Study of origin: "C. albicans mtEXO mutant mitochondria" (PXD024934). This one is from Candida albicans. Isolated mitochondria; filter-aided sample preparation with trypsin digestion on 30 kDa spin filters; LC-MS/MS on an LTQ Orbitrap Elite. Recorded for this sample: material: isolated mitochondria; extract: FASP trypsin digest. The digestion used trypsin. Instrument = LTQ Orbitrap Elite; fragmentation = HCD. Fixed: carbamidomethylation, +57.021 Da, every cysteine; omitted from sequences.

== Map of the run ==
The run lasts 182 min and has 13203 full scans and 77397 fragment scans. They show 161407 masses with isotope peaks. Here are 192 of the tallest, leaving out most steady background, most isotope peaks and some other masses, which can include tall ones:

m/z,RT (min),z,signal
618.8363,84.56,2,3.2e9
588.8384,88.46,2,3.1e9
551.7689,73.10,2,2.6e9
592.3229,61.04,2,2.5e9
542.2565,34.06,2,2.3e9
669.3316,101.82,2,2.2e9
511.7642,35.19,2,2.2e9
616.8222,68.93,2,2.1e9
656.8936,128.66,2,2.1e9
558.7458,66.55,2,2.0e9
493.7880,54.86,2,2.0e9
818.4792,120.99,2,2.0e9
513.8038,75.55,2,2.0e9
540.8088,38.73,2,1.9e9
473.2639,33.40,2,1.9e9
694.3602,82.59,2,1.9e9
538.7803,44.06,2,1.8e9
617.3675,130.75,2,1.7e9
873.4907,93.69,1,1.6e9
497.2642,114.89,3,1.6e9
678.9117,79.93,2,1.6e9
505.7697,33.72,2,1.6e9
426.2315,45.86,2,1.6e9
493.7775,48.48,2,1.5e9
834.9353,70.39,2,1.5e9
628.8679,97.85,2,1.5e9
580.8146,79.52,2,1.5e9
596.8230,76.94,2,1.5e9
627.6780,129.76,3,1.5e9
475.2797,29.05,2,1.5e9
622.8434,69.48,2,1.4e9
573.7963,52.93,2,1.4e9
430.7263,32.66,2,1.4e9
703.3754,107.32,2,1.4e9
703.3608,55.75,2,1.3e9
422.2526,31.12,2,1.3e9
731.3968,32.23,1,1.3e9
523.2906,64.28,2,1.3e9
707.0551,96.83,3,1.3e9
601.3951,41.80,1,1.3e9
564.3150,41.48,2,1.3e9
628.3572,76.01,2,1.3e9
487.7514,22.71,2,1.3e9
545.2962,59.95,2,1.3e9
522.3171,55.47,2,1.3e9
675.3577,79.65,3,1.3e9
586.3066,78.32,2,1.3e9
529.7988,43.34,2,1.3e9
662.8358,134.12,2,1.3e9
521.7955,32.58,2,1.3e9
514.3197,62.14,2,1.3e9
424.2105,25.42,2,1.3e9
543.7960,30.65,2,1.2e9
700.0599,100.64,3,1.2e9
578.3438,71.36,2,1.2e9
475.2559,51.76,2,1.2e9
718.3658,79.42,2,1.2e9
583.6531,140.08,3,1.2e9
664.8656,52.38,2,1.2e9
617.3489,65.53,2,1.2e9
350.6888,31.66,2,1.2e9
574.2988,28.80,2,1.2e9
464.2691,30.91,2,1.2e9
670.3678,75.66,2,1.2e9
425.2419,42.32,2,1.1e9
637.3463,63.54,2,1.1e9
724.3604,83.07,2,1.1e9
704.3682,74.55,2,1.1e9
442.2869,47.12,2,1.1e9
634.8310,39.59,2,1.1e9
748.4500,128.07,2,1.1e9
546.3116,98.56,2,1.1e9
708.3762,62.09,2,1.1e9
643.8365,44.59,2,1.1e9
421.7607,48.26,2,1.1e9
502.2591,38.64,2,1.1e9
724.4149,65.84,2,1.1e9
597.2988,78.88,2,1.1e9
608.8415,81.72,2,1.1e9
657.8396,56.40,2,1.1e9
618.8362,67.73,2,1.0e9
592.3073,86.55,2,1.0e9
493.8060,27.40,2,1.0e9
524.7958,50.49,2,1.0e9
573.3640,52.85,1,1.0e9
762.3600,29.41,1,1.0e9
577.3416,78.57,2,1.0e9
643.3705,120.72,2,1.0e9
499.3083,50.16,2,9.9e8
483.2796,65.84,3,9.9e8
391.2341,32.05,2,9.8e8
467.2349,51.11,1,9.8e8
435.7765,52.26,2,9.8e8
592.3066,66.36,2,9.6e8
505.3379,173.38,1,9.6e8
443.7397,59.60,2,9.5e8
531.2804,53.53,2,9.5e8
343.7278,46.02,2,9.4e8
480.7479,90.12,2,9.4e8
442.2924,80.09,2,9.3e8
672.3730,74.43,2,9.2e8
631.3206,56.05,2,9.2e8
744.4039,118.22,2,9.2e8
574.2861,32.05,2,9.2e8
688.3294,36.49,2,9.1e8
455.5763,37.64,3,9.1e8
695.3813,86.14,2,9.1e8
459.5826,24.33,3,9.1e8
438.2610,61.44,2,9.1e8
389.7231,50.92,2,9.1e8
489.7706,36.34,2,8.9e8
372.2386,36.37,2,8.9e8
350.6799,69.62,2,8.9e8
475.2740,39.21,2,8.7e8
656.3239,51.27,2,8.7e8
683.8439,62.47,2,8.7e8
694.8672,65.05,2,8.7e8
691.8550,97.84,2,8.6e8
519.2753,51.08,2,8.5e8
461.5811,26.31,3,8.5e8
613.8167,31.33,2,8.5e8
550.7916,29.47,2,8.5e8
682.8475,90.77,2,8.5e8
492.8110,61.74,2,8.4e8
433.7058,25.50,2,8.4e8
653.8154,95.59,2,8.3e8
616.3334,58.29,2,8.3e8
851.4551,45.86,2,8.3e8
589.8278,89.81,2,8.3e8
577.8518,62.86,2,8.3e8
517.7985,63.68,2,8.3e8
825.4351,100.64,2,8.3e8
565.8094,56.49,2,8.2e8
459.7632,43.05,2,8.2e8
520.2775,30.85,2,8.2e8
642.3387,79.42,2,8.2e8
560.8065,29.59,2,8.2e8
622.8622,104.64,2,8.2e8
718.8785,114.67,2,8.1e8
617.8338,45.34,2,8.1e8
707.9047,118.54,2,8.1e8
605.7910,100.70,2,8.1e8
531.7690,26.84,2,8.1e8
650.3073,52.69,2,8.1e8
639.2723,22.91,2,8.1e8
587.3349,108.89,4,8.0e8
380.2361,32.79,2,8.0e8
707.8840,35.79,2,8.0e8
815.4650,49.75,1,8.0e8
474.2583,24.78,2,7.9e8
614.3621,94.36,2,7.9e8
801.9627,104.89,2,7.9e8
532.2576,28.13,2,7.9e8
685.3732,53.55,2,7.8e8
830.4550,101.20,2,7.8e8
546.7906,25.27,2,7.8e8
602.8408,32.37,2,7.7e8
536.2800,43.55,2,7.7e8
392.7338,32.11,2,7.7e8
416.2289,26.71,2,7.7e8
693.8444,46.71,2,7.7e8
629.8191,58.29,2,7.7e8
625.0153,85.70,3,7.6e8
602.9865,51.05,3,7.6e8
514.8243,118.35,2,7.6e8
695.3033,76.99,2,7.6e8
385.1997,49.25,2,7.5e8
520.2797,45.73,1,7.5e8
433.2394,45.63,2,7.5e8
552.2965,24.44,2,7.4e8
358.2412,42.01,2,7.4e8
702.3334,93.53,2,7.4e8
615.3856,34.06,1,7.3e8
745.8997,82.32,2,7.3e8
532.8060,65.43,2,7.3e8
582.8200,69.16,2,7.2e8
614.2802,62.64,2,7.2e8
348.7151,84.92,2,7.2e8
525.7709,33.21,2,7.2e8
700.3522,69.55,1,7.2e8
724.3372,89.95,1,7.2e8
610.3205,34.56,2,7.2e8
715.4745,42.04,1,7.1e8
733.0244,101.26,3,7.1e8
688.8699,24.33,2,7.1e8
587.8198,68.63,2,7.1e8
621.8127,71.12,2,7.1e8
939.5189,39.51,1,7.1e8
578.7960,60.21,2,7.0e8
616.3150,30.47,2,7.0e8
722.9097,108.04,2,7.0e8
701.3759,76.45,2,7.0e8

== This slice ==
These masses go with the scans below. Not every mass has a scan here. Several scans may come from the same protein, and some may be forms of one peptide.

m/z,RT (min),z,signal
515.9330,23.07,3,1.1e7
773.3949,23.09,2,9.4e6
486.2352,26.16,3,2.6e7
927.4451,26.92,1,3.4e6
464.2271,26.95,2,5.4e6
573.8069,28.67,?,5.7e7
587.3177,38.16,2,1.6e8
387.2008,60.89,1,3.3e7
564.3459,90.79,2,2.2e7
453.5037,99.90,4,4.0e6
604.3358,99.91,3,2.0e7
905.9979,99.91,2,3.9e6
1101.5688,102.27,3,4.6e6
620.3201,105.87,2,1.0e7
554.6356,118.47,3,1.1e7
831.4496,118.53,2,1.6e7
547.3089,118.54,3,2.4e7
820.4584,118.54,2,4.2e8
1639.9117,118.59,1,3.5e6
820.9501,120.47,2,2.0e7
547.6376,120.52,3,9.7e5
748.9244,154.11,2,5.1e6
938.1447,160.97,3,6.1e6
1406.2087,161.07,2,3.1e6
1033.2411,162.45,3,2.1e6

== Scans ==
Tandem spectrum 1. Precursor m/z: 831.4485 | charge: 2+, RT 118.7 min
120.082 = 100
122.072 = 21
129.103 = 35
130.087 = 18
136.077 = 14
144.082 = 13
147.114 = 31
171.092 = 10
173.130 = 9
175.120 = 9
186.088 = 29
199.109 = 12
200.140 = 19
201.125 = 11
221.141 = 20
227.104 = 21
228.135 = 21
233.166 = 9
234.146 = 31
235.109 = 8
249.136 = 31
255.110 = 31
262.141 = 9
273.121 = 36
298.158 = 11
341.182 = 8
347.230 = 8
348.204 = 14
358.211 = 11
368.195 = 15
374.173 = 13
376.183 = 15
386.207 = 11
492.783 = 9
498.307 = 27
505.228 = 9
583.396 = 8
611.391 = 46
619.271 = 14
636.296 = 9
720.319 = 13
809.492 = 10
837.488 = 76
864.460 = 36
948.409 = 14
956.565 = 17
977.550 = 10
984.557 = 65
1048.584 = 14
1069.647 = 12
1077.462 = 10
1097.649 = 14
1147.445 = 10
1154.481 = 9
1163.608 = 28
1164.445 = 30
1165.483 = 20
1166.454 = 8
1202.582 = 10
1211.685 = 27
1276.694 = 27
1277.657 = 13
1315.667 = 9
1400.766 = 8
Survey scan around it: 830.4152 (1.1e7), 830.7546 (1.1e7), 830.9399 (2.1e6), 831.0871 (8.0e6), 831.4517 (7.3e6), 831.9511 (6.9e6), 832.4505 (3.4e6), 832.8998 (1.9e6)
Marked peaks: -
Call: none found

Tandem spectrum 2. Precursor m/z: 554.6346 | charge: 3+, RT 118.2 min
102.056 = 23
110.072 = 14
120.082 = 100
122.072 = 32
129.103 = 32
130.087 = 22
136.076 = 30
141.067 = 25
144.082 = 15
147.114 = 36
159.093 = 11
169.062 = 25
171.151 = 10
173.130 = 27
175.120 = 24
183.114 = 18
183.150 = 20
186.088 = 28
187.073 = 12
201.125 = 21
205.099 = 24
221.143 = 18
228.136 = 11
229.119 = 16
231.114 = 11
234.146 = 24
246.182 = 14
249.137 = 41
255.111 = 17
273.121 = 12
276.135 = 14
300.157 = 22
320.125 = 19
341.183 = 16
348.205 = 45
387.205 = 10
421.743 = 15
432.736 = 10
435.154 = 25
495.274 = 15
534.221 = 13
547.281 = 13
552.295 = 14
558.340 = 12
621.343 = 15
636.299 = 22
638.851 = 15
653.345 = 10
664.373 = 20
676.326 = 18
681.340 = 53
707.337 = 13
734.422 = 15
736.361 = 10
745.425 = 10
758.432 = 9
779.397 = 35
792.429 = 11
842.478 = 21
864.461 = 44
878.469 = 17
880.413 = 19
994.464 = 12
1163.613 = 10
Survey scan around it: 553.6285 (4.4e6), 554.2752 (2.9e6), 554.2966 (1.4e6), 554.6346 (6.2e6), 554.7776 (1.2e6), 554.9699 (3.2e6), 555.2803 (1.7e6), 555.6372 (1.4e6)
Marked peaks: 129.103 [y1-H2O], 130.087 [y1-NH3], 147.114 [y1], 169.062 [b2-NH3], 186.088 [b2], 234.146 [y2], 255.111 [b3-H2O], 273.121 [b3], 421.743 [y8^2+], 636.299 [b6], 638.851 [y12^2+], 707.337 [b7], 745.425 [y7], 842.478 [y8], 1163.613 [y11]
Call: ANSIIDALPGNNLLSK and a sodium ion in place of a proton (+21.982 Da), position not fixed by the fragments, high
Source protein: ATP synthase subunit 4 (ATP4, Q59ZE0)

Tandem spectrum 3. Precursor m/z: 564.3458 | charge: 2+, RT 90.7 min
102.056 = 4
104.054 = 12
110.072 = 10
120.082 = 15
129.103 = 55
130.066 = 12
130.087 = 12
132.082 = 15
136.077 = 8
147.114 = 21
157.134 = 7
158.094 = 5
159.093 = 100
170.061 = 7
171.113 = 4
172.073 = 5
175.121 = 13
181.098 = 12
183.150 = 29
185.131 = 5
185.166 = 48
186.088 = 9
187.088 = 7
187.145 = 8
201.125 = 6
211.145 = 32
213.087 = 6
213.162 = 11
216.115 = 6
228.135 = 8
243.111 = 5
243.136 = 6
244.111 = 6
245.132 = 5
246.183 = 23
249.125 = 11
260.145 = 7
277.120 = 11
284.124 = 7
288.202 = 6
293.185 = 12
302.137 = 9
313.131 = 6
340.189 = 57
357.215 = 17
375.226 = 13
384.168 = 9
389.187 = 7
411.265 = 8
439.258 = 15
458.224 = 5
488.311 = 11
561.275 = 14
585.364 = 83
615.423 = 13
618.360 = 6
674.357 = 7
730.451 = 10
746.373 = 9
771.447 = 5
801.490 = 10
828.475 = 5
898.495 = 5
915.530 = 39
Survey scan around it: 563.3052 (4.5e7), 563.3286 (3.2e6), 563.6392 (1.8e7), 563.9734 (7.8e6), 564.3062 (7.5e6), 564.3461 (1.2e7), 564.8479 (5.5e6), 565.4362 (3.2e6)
Marked peaks: 158.094 [y1-NH3], 175.121 [y1], 185.166 [a2], 213.162 [b2], 288.202 [y2], 357.215 [y6-NH3^2+], 615.423 [y5], 730.451 [y6], 801.490 [y7], 898.495 [y8-NH3], 915.530 [y8]
Call: VINADTLLIR, very high
Source protein: Uncharacterized protein (CAALFM_CR09330CA, A0A1D8PTZ1)
Further peaks fit a co-eluting peptide: MKETAIANGWPLEVK [z=3] - 147.114 [y1], 246.183 [y2], 260.145 [b2], 375.226 [y3], 389.187 [b3], 488.311 [y4], 561.275 [b5], 585.364 [y5], 674.357 [b6], 771.447 [y6]

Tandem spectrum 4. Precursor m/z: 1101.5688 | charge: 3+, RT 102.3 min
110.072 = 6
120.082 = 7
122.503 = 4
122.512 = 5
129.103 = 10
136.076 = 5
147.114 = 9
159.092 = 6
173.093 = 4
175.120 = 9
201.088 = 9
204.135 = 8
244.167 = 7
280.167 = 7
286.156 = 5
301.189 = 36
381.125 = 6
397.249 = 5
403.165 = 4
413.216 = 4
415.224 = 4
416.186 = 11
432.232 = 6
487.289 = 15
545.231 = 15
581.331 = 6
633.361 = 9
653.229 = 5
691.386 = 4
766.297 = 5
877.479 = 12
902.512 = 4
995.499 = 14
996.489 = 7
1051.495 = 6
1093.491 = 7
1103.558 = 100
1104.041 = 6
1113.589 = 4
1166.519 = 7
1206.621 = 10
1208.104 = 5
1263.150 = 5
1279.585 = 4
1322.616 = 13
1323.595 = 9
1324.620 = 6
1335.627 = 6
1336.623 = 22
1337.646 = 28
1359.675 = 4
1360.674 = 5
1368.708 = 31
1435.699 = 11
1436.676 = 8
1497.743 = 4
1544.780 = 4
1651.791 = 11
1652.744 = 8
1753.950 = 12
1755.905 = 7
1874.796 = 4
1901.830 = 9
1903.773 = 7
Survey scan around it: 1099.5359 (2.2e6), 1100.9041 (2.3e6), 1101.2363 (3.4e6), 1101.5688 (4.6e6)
Marked peaks: 110.072 [H immonium], 129.103 [y1-H2O], 147.114 [y1], 173.093 [a2], 201.088 [b2], 413.216 [y3], 415.224 [b4], 877.479 [y16^2+], 995.499 [y9], 1113.589 [y21^2+], 1206.621 [y23^2+], 1263.150 [y24^2+], 1359.675 [y12], 1360.674 [y12 isotope], 1753.950 [y16]
Call: AELTCSIIGESQTGVPIAIINHPSGNNIHEK with an M+3 precursor, high
Source protein: Uncharacterized protein (CAALFM_CR09330CA, A0A1D8PTZ1)

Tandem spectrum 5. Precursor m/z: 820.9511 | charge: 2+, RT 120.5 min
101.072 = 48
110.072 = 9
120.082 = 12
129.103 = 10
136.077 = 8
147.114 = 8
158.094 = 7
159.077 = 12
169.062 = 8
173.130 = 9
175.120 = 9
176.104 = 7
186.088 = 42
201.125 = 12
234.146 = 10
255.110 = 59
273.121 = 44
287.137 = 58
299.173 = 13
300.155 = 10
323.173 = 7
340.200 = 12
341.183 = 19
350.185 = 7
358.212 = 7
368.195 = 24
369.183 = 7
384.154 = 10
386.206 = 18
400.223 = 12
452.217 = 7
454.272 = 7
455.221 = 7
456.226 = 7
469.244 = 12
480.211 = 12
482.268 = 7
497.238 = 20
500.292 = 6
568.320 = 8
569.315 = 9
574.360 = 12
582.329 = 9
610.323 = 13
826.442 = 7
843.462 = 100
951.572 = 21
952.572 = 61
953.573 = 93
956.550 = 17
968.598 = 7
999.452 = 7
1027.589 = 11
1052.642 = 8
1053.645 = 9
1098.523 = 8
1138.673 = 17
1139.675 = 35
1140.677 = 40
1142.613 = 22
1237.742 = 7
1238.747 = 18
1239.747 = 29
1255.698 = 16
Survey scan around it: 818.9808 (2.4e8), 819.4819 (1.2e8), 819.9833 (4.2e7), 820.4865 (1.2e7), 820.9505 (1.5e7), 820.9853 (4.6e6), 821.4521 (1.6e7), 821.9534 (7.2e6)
Relative to scan 2, this peptide measures about 20.99 Da lighter. The peaks in common include that scan's b2, b3, y1 and y2. Shifted by that mass: that scan's y11 to 1142.613.
Marked peaks: 129.103 [y1-H2O], 147.114 [y1], 158.094 [a2], 169.062 [b2-NH3], 186.088 [b2], 234.146 [y2], 255.110 [b3-H2O], 273.121 [b3], 300.155 [int IDA], 358.212 [a4], 368.195 [b4-H2O], 369.183 [b4-NH3], 384.154 [int PGN[+0.9840]N], 386.206 [b4], 482.268 [b5-NH3], 497.238 [int PGN[+0.9840]NL], 574.360 [y5], 610.323 [int PGN[+0.9840]NLL], 826.442 [y8-NH3], 843.462 [y8], 956.550 [y9], 1027.589 [y10], 1142.613 [y11], 1255.698 [y12]
Call: ANSIIDALPGN[+0.9840]NLLSK, high or ANSIIDALPGNN[+0.9840]LLSK, very low
The peaks do not settle the modification site.
Source protein: ATP synthase subunit 4 (ATP4, Q59ZE0)

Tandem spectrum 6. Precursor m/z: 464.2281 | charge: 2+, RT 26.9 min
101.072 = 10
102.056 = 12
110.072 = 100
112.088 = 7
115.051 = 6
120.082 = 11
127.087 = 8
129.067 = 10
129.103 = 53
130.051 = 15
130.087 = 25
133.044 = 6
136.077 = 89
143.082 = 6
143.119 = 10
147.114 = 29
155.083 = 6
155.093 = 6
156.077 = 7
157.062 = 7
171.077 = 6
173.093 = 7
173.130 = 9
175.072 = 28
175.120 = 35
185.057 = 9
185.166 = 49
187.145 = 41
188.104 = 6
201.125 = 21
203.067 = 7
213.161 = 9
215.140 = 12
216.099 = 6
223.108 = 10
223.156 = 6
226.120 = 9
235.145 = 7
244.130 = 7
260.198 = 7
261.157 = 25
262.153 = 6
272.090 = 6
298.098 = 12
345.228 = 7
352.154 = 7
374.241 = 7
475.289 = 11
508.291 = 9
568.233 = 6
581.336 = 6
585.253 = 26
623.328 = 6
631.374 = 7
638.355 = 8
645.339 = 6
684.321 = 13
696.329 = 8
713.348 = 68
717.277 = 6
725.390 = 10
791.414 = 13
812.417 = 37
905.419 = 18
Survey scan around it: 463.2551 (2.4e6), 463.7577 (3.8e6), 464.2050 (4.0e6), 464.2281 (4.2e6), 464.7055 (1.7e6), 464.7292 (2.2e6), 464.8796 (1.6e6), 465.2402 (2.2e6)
Marked peaks: 129.103 [y1-H2O], 130.087 [y1-NH3], 136.077 [Y immonium], 147.114 [y1], 175.072 [a2], 185.057 [b2-H2O], 203.067 [b2], 244.130 [y2-NH3], 261.157 [y2], 272.090 [b3-H2O], 352.154 [int SYT], 374.241 [y3], 475.289 [y4], 638.355 [y5], 725.390 [y6], 812.417 [y7]
Call: DSSYTINK, very high
Source protein: Uncharacterized protein (CAALFM_CR09330CA, A0A1D8PTZ1)

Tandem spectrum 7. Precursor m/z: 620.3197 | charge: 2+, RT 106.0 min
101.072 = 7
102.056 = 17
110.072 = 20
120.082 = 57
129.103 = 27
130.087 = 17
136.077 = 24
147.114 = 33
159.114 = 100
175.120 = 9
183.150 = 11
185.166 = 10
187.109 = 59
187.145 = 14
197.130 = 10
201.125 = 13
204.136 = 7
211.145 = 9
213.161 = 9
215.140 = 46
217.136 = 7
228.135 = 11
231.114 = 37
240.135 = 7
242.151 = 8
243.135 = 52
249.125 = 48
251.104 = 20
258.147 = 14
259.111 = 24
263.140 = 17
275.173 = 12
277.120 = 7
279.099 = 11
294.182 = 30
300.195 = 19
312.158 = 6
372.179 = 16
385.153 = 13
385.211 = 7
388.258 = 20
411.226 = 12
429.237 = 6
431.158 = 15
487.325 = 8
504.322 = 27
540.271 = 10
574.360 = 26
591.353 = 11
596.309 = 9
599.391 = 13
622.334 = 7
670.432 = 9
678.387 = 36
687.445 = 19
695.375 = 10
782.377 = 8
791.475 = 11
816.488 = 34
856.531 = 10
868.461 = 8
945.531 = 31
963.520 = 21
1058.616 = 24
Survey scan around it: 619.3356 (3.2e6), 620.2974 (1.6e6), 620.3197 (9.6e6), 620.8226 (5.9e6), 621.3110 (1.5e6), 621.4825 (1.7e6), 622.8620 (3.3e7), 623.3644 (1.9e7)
Marked peaks: 102.056 [a1], 120.082 [F immonium], 129.103 [y1-H2O], 130.087 [y1-NH3], 147.114 [y1], 249.125 [a2], 259.111 [b2-H2O], 277.120 [b2], 294.182 [y2], 385.211 [int ISSP], 431.158 [b4-H2O], 504.322 [y4], 591.353 [y5], 678.387 [y6], 791.475 [y7], 963.520 [y9]
Call: EFGDISSPIFK, very high
Source protein: Uncharacterized protein (CAALFM_CR09330CA, A0A1D8PTZ1)

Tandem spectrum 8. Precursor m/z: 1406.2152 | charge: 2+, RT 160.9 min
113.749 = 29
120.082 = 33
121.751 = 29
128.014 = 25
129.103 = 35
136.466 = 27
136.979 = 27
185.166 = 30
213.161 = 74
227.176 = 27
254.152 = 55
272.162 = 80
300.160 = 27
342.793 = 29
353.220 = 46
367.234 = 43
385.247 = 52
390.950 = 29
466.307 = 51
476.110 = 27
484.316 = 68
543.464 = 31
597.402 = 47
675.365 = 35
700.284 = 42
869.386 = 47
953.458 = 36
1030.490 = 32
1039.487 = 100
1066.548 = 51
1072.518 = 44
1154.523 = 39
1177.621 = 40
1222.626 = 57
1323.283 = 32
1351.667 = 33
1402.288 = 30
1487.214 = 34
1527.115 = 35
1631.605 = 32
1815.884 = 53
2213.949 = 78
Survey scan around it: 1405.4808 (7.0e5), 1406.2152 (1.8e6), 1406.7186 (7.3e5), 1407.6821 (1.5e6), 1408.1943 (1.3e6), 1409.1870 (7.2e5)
Marked peaks: 129.103 [y1-H2O], 185.166 [a2], 213.161 [b2], 254.152 [int ISA-H2O], 272.162 [int ISA], 385.247 [int ISAL], 466.307 [b5-H2O], 484.316 [b5], 597.402 [b6], 675.365 [y6], 953.458 [y8], 1030.490 [y18^2+], 1066.548 [y9], 1222.626 [y11], 1351.667 [y12]
Call: LVISALPGESEAEYEGVLYDAEQSLK with an M+1 precursor, high
Source protein: Uncharacterized protein (CAALFM_CR09330CA, A0A1D8PTZ1)

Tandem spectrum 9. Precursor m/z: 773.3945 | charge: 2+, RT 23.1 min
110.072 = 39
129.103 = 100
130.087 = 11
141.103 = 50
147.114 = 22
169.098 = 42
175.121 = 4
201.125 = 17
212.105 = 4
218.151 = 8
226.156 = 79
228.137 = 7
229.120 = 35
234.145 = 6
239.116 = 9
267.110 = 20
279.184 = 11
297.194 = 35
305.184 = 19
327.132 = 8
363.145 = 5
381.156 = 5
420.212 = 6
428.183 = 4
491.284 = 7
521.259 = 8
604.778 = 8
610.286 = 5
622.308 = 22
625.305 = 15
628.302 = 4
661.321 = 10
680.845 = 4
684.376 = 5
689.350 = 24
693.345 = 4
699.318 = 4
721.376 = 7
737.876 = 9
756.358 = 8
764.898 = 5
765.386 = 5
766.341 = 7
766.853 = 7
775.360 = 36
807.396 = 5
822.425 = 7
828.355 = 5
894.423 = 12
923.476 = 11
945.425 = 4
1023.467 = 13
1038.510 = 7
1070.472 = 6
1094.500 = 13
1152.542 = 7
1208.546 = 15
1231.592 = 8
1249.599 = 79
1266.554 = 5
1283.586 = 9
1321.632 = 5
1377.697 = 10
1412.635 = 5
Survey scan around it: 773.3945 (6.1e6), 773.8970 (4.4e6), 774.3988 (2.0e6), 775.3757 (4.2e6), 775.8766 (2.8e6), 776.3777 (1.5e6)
Marked peaks: 129.103 [y1-H2O], 130.087 [y1-NH3], 141.103 [a2], 147.114 [y1], 169.098 [b2], 201.125 [y2-NH3], 212.105 [int PN], 218.151 [y2], 226.156 [int PK], 279.184 [b3-H2O], 297.194 [b3], 305.184 [y3], 327.132 [int PND], 420.212 [y4], 428.183 [int PNDT], 521.259 [y5], 622.308 [y6], 625.305 [y12^2+], 628.302 [int PNDTTV], 689.350 [y13^2+], 721.376 [y7], 737.876 [y14^2+], 822.425 [y8], 923.476 [y9], 1038.510 [y10], 1152.542 [y11], 1231.592 [y12-H2O], 1249.599 [y12], 1377.697 [y13]
Call: APKPNDTTVTTDSAK, very high
Source protein: Uncharacterized protein (CAALFM_CR09330CA, A0A1D8PTZ1)

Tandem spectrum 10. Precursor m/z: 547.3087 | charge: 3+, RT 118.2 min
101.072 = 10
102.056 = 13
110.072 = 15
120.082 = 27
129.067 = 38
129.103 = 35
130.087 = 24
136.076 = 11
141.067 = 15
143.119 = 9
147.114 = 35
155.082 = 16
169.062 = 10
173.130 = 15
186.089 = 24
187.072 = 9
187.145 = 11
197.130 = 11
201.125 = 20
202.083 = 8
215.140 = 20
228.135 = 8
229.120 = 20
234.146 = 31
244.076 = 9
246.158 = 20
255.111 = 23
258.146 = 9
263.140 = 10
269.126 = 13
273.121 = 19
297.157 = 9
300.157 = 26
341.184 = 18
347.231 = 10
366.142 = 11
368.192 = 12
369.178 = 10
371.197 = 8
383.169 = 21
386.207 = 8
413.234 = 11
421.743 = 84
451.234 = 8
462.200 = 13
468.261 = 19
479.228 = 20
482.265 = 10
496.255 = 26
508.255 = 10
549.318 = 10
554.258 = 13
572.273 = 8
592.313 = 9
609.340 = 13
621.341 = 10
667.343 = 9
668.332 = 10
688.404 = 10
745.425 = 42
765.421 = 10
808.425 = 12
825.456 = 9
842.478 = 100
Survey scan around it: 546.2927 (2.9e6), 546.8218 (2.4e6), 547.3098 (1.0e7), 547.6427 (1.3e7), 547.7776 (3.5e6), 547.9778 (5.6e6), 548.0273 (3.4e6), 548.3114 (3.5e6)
Compared with scan 5, the neutral mass is about 0.98 Da lighter. Shared peaks include scan 5's b2, b3, b4, y1 and y2. Moved by the same mass: that scan's y8 to 842.478.
Marked peaks: 129.103 [y1-H2O], 130.087 [y1-NH3], 147.114 [y1], 155.082 [int PG], 169.062 [b2-NH3], 173.130 [int SI-CO], 186.089 [b2], 187.072 [int DA], 201.125 [int SI], 202.083 [int NS], 228.135 [int NL], 229.120 [int ID], 234.146 [y2], 255.111 [b3-H2O], 269.126 [int PGN], 273.121 [b3], 300.157 [int IDA], 347.231 [y3], 368.192 [b4-H2O], 369.178 [b4-NH3], 383.169 [int PGNN], 386.207 [b4], 413.234 [y8-NH3^2+], 421.743 [y8^2+], 482.265 [b5-NH3], 496.255 [int PGNNL], 609.340 [int PGNNLL], 667.343 [b7-H2O], 668.332 [b7-NH3], 688.404 [y6], 745.425 [y7], 825.456 [y8-NH3], 842.478 [y8]
Call: ANSIIDALPGNNLLSK, very high
Source protein: ATP synthase subunit 4 (ATP4, Q59ZE0)

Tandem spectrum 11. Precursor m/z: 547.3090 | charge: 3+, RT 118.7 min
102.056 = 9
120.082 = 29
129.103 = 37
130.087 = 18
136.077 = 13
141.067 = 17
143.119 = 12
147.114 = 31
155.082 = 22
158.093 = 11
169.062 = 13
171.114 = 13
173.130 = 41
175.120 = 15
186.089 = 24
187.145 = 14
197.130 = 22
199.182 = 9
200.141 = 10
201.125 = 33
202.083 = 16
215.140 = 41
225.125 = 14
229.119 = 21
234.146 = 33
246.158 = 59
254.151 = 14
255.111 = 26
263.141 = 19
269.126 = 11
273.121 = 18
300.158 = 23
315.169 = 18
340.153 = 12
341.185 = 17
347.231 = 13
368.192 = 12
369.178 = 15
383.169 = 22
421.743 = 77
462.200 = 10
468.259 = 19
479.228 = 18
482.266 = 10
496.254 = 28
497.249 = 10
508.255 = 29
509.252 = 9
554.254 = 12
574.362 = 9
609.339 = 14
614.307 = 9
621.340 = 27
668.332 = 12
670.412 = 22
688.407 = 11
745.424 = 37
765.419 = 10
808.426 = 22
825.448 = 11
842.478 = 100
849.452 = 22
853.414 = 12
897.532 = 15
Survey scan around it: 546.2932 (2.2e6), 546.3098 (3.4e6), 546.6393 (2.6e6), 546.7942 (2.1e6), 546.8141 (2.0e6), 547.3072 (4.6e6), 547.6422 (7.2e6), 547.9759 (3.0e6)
The same precursor as scan 10. Shared peaks include scan 10's b3, y1, y2, y3, y6, y7, y8 and y8^2+.
Marked peaks: 129.103 [y1-H2O], 130.087 [y1-NH3], 147.114 [y1], 158.093 [a2], 169.062 [b2-NH3], 186.089 [b2], 234.146 [y2], 255.111 [b3-H2O], 269.126 [int PGN], 273.121 [b3], 300.158 [int IDA], 315.169 [int NSI], 347.231 [y3], 368.192 [b4-H2O], 369.178 [b4-NH3], 383.169 [int PGNN], 421.743 [y8^2+], 482.266 [b5-NH3], 496.254 [int PGNNL], 574.362 [y5], 609.339 [int PGNNLL], 668.332 [b7-NH3], 688.407 [y6], 745.424 [y7], 825.448 [y8-NH3], 842.478 [y8]
Call: ANSIIDALPGNNLLSK, very high
Source protein: ATP synthase subunit 4 (ATP4, Q59ZE0)

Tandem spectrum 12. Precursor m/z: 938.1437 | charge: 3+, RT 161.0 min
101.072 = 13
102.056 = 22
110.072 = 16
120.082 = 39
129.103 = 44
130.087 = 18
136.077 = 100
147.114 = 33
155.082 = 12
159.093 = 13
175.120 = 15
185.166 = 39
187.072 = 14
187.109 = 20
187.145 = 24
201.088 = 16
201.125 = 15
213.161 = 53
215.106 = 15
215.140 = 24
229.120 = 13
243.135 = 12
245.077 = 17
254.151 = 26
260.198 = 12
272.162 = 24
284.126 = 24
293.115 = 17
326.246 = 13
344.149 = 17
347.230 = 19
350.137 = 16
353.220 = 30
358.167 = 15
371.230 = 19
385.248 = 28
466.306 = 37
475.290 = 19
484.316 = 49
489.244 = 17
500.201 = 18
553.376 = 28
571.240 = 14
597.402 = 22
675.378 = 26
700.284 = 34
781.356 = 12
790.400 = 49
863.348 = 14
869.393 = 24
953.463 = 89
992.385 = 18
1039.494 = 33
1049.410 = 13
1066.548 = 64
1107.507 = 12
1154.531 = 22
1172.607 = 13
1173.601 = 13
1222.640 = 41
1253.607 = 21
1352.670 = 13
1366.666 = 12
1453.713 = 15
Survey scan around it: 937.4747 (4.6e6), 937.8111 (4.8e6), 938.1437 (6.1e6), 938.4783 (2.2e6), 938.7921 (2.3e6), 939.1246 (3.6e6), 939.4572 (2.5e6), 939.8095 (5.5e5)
Marked peaks: 101.072 [Q immonium], 102.056 [E immonium], 129.103 [y1-H2O], 130.087 [y1-NH3], 136.077 [Y immonium], 147.114 [y1], 155.082 [int PG], 185.166 [a2], 187.072 [int GE], 201.088 [int EA], 201.125 [int IS], 213.161 [b2], 254.151 [int ISA-H2O], 260.198 [y2], 272.162 [int ISA], 284.126 [int PGE], 293.115 [int EY], 326.246 [b3], 347.230 [y3], 350.137 [int YEG], 371.230 [int VISA], 385.248 [int ISAL], 466.306 [b5-H2O], 475.290 [y4], 484.316 [b5], 500.201 [int PGESE], 571.240 [int PGESEA], 597.402 [b6], 675.378 [y6], 790.400 [y7], 953.463 [y8], 1066.548 [y9], 1107.507 [y20^2+], 1222.640 [y11]
Call: LVISALPGESEAEYEGVLYDAEQSLK with an M+2 precursor, very high
Source protein: Uncharacterized protein (CAALFM_CR09330CA, A0A1D8PTZ1)

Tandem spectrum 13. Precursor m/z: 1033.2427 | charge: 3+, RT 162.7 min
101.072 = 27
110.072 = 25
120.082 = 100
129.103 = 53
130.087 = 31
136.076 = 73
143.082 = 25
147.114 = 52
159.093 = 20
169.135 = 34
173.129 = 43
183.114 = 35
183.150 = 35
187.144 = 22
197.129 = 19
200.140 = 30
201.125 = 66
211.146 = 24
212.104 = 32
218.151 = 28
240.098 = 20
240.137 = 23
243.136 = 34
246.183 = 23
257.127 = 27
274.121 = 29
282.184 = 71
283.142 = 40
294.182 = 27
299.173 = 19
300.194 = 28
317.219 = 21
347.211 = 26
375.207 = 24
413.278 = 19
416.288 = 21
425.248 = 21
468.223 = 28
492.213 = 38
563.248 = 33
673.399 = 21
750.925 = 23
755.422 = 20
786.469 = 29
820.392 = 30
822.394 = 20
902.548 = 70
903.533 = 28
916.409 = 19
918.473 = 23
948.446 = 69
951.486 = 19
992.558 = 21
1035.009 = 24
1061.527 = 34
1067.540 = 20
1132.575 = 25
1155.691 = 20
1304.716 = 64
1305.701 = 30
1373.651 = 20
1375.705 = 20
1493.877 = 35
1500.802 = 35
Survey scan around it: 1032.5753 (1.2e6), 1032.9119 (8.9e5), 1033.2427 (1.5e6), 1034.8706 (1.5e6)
Marked peaks: 101.072 [Q immonium], 120.082 [F immonium], 129.103 [y1-H2O], 130.087 [y1-NH3], 136.076 [Y immonium], 147.114 [y1], 200.140 [a3], 246.183 [y2], 257.127 [int ANA], 283.142 [int PNA], 299.173 [int NAL], 347.211 [a4], 375.207 [b4], 416.288 [y4], 468.223 [int PNANA], 673.399 [y6], 755.422 [b8-NH3], 786.469 [y7], 918.473 [b9-NH3], 1155.691 [y10], 1304.716 [y24^2+], 1493.877 [y13]
Call: LGGFIGNLYPNANALSPIQQQLLEQGLVK with an M+2 precursor, high
Source protein: Uncharacterized protein (CAALFM_CR09330CA, A0A1D8PTZ1)

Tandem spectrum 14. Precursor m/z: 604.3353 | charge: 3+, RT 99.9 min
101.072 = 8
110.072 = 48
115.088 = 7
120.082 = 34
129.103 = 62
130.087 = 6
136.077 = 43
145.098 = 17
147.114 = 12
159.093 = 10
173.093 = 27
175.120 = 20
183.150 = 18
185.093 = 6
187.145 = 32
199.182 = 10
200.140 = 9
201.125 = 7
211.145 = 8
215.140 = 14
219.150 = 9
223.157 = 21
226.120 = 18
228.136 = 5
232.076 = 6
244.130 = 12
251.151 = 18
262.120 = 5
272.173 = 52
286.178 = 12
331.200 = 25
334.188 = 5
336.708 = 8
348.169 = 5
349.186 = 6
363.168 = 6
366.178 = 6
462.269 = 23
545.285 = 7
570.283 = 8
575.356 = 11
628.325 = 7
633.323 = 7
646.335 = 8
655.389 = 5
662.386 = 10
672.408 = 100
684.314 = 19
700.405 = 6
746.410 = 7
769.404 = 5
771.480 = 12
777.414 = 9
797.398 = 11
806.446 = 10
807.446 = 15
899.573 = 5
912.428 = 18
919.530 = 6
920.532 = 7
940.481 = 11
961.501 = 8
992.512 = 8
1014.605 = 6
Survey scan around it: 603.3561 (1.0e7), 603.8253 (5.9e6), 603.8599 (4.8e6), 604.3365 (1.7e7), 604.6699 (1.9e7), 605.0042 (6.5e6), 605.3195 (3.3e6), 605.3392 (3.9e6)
Marked peaks: 110.072 [H immonium], 120.082 [F immonium], 175.120 [y1], 223.157 [a2], 251.151 [b2], 336.708 [y6^2+], 348.169 [b3-H2O], 366.178 [b3], 462.269 [y4], 575.356 [y5], 672.408 [y6], 684.314 [b6], 769.404 [a7], 771.480 [y7], 797.398 [b7], 899.573 [y8], 912.428 [b8], 1014.605 [y9]
Call: HLDFGNIDKVPLSSLR, very high
Source protein: Uncharacterized protein (CAALFM_CR09330CA, A0A1D8PTZ1)
Further peaks fit a co-eluting peptide: TAIITFNIPSK [z=2] - 147.114 [y1], 173.093 [b2], 286.178 [b3], 331.200 [y3], 806.446 [y7], 919.530 [y8]

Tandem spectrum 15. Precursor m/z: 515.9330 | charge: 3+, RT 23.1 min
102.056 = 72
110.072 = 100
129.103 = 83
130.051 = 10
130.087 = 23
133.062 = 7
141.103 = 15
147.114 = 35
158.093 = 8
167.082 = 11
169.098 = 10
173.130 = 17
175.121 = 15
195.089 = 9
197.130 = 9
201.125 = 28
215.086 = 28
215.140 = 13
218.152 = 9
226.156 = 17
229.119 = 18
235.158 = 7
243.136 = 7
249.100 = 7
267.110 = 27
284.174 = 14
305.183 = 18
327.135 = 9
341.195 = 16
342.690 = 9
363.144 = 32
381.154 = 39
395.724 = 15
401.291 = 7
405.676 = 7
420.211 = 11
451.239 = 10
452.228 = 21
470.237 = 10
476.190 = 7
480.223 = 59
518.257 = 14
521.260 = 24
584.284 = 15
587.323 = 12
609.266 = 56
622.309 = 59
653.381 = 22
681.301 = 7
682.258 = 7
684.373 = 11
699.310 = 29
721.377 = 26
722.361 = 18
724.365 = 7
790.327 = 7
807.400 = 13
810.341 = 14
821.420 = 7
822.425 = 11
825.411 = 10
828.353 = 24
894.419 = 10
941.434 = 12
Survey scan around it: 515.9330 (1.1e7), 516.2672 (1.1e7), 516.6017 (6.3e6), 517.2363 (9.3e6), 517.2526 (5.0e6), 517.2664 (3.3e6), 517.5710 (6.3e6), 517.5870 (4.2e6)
The same neutral mass as scan 9, at another charge and at about the same time. Recurring here: that scan's y1, y2, y3, y4, y5, y6, y7 and y8.
Marked peaks: 129.103 [y1-H2O], 130.087 [y1-NH3], 141.103 [a2], 147.114 [y1], 169.098 [b2], 201.125 [y2-NH3], 218.152 [y2], 305.183 [y3], 420.211 [y4], 521.260 [y5], 622.309 [y6], 721.377 [y7], 724.365 [b7], 807.400 [b8-H2O], 822.425 [y8], 825.411 [b8]
Call: APKPNDTTVTTDSAK, very high
Source protein: Uncharacterized protein (CAALFM_CR09330CA, A0A1D8PTZ1)

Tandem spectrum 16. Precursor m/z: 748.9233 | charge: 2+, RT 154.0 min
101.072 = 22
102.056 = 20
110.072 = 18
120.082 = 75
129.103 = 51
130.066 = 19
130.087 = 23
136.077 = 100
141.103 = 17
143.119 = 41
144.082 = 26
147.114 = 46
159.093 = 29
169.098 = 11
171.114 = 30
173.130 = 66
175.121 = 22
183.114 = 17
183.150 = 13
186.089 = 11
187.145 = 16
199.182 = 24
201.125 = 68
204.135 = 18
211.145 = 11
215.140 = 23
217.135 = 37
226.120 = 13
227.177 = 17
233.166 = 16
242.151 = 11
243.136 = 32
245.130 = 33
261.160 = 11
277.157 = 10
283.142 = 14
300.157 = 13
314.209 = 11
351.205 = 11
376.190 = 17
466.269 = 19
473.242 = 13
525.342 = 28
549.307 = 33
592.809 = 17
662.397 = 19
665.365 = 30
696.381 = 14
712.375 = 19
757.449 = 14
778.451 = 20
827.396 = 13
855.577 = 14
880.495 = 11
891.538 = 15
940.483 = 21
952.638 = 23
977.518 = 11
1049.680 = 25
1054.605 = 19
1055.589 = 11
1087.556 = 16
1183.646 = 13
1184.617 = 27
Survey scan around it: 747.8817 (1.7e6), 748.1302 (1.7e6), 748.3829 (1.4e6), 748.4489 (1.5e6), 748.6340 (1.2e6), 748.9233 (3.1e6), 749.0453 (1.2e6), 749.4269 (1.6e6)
Marked peaks: 101.072 [Q immonium], 102.056 [E immonium], 129.103 [y1-H2O], 130.087 [y1-NH3], 136.077 [Y immonium], 147.114 [y1], 173.130 [a2], 183.114 [b2-H2O], 201.125 [b2], 314.209 [b3], 466.269 [y4], 665.365 [y6], 778.451 [y7], 891.538 [y8], 1054.605 [y9], 1183.646 [y10]
Call: SLIEYLLAQGYVK, very high
Source protein: Uncharacterized protein (CAALFM_CR09330CA, A0A1D8PTZ1)
Further peaks fit a co-eluting peptide: LSLPFLDYPTFGK [z=2] - 204.135 [y2], 351.205 [y3], 549.307 [y5], 712.375 [y6], 827.396 [y7], 940.483 [y8], 1087.556 [y9]

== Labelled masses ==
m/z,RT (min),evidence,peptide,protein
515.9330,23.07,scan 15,APKPNDTTVTTDSAK,Uncharacterized protein (A0A1D8PTZ1)
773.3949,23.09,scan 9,APKPNDTTVTTDSAK,Uncharacterized protein (A0A1D8PTZ1)
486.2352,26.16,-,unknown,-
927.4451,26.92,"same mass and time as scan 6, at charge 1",DSSYTINK,Uncharacterized protein (A0A1D8PTZ1)
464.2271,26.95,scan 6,DSSYTINK,Uncharacterized protein (A0A1D8PTZ1)
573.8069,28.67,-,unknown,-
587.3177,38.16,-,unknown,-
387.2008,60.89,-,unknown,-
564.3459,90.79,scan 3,VINADTLLIR,Uncharacterized protein (A0A1D8PTZ1)
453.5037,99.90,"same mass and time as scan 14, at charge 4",HLDFGNIDKVPLSSLR,Uncharacterized protein (A0A1D8PTZ1)
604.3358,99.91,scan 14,HLDFGNIDKVPLSSLR,Uncharacterized protein (A0A1D8PTZ1)
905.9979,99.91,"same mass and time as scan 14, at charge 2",HLDFGNIDKVPLSSLR,Uncharacterized protein (A0A1D8PTZ1)
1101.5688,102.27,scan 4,AELTCSIIGESQTGVPIAIINHPSGNNIHEK with an M+3 precursor,Uncharacterized protein (A0A1D8PTZ1)
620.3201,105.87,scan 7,EFGDISSPIFK,Uncharacterized protein (A0A1D8PTZ1)
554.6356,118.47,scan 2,ANSIIDALPGNNLLSK + a sodium ion in place of a proton (+21.982 Da) (site open),ATP4
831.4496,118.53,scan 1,unknown,-
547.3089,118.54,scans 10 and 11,ANSIIDALPGNNLLSK,ATP4
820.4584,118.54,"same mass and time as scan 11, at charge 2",ANSIIDALPGNNLLSK,ATP4
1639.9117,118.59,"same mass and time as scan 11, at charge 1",ANSIIDALPGNNLLSK,ATP4
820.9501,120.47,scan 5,ANSIIDALPGN[+0.9840]NLLSK (site uncertain),ATP4
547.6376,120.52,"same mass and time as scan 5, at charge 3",ANSIIDALPGN[+0.9840]NLLSK (site uncertain),ATP4
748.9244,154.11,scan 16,SLIEYLLAQGYVK,Uncharacterized protein (A0A1D8PTZ1)
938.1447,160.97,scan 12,LVISALPGESEAEYEGVLYDAEQSLK with an M+2 precursor,Uncharacterized protein (A0A1D8PTZ1)
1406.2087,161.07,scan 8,LVISALPGESEAEYEGVLYDAEQSLK with an M+1 precursor,Uncharacterized protein (A0A1D8PTZ1)
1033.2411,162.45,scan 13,LGGFIGNLYPNANALSPIQQQLLEQGLVK with an M+2 precursor,Uncharacterized protein (A0A1D8PTZ1)

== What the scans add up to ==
- Scans 3, 4, 6, 7, 8, 9, 12, 13, 14, 15 and 16: 9 peptides of Uncharacterized protein (CAALFM_CR09330CA, A0A1D8PTZ1). These scans cover residues 72-95, 220-250, 322-331, 348-362, 563-591, 748-763 and 813-846 of its 901 residues.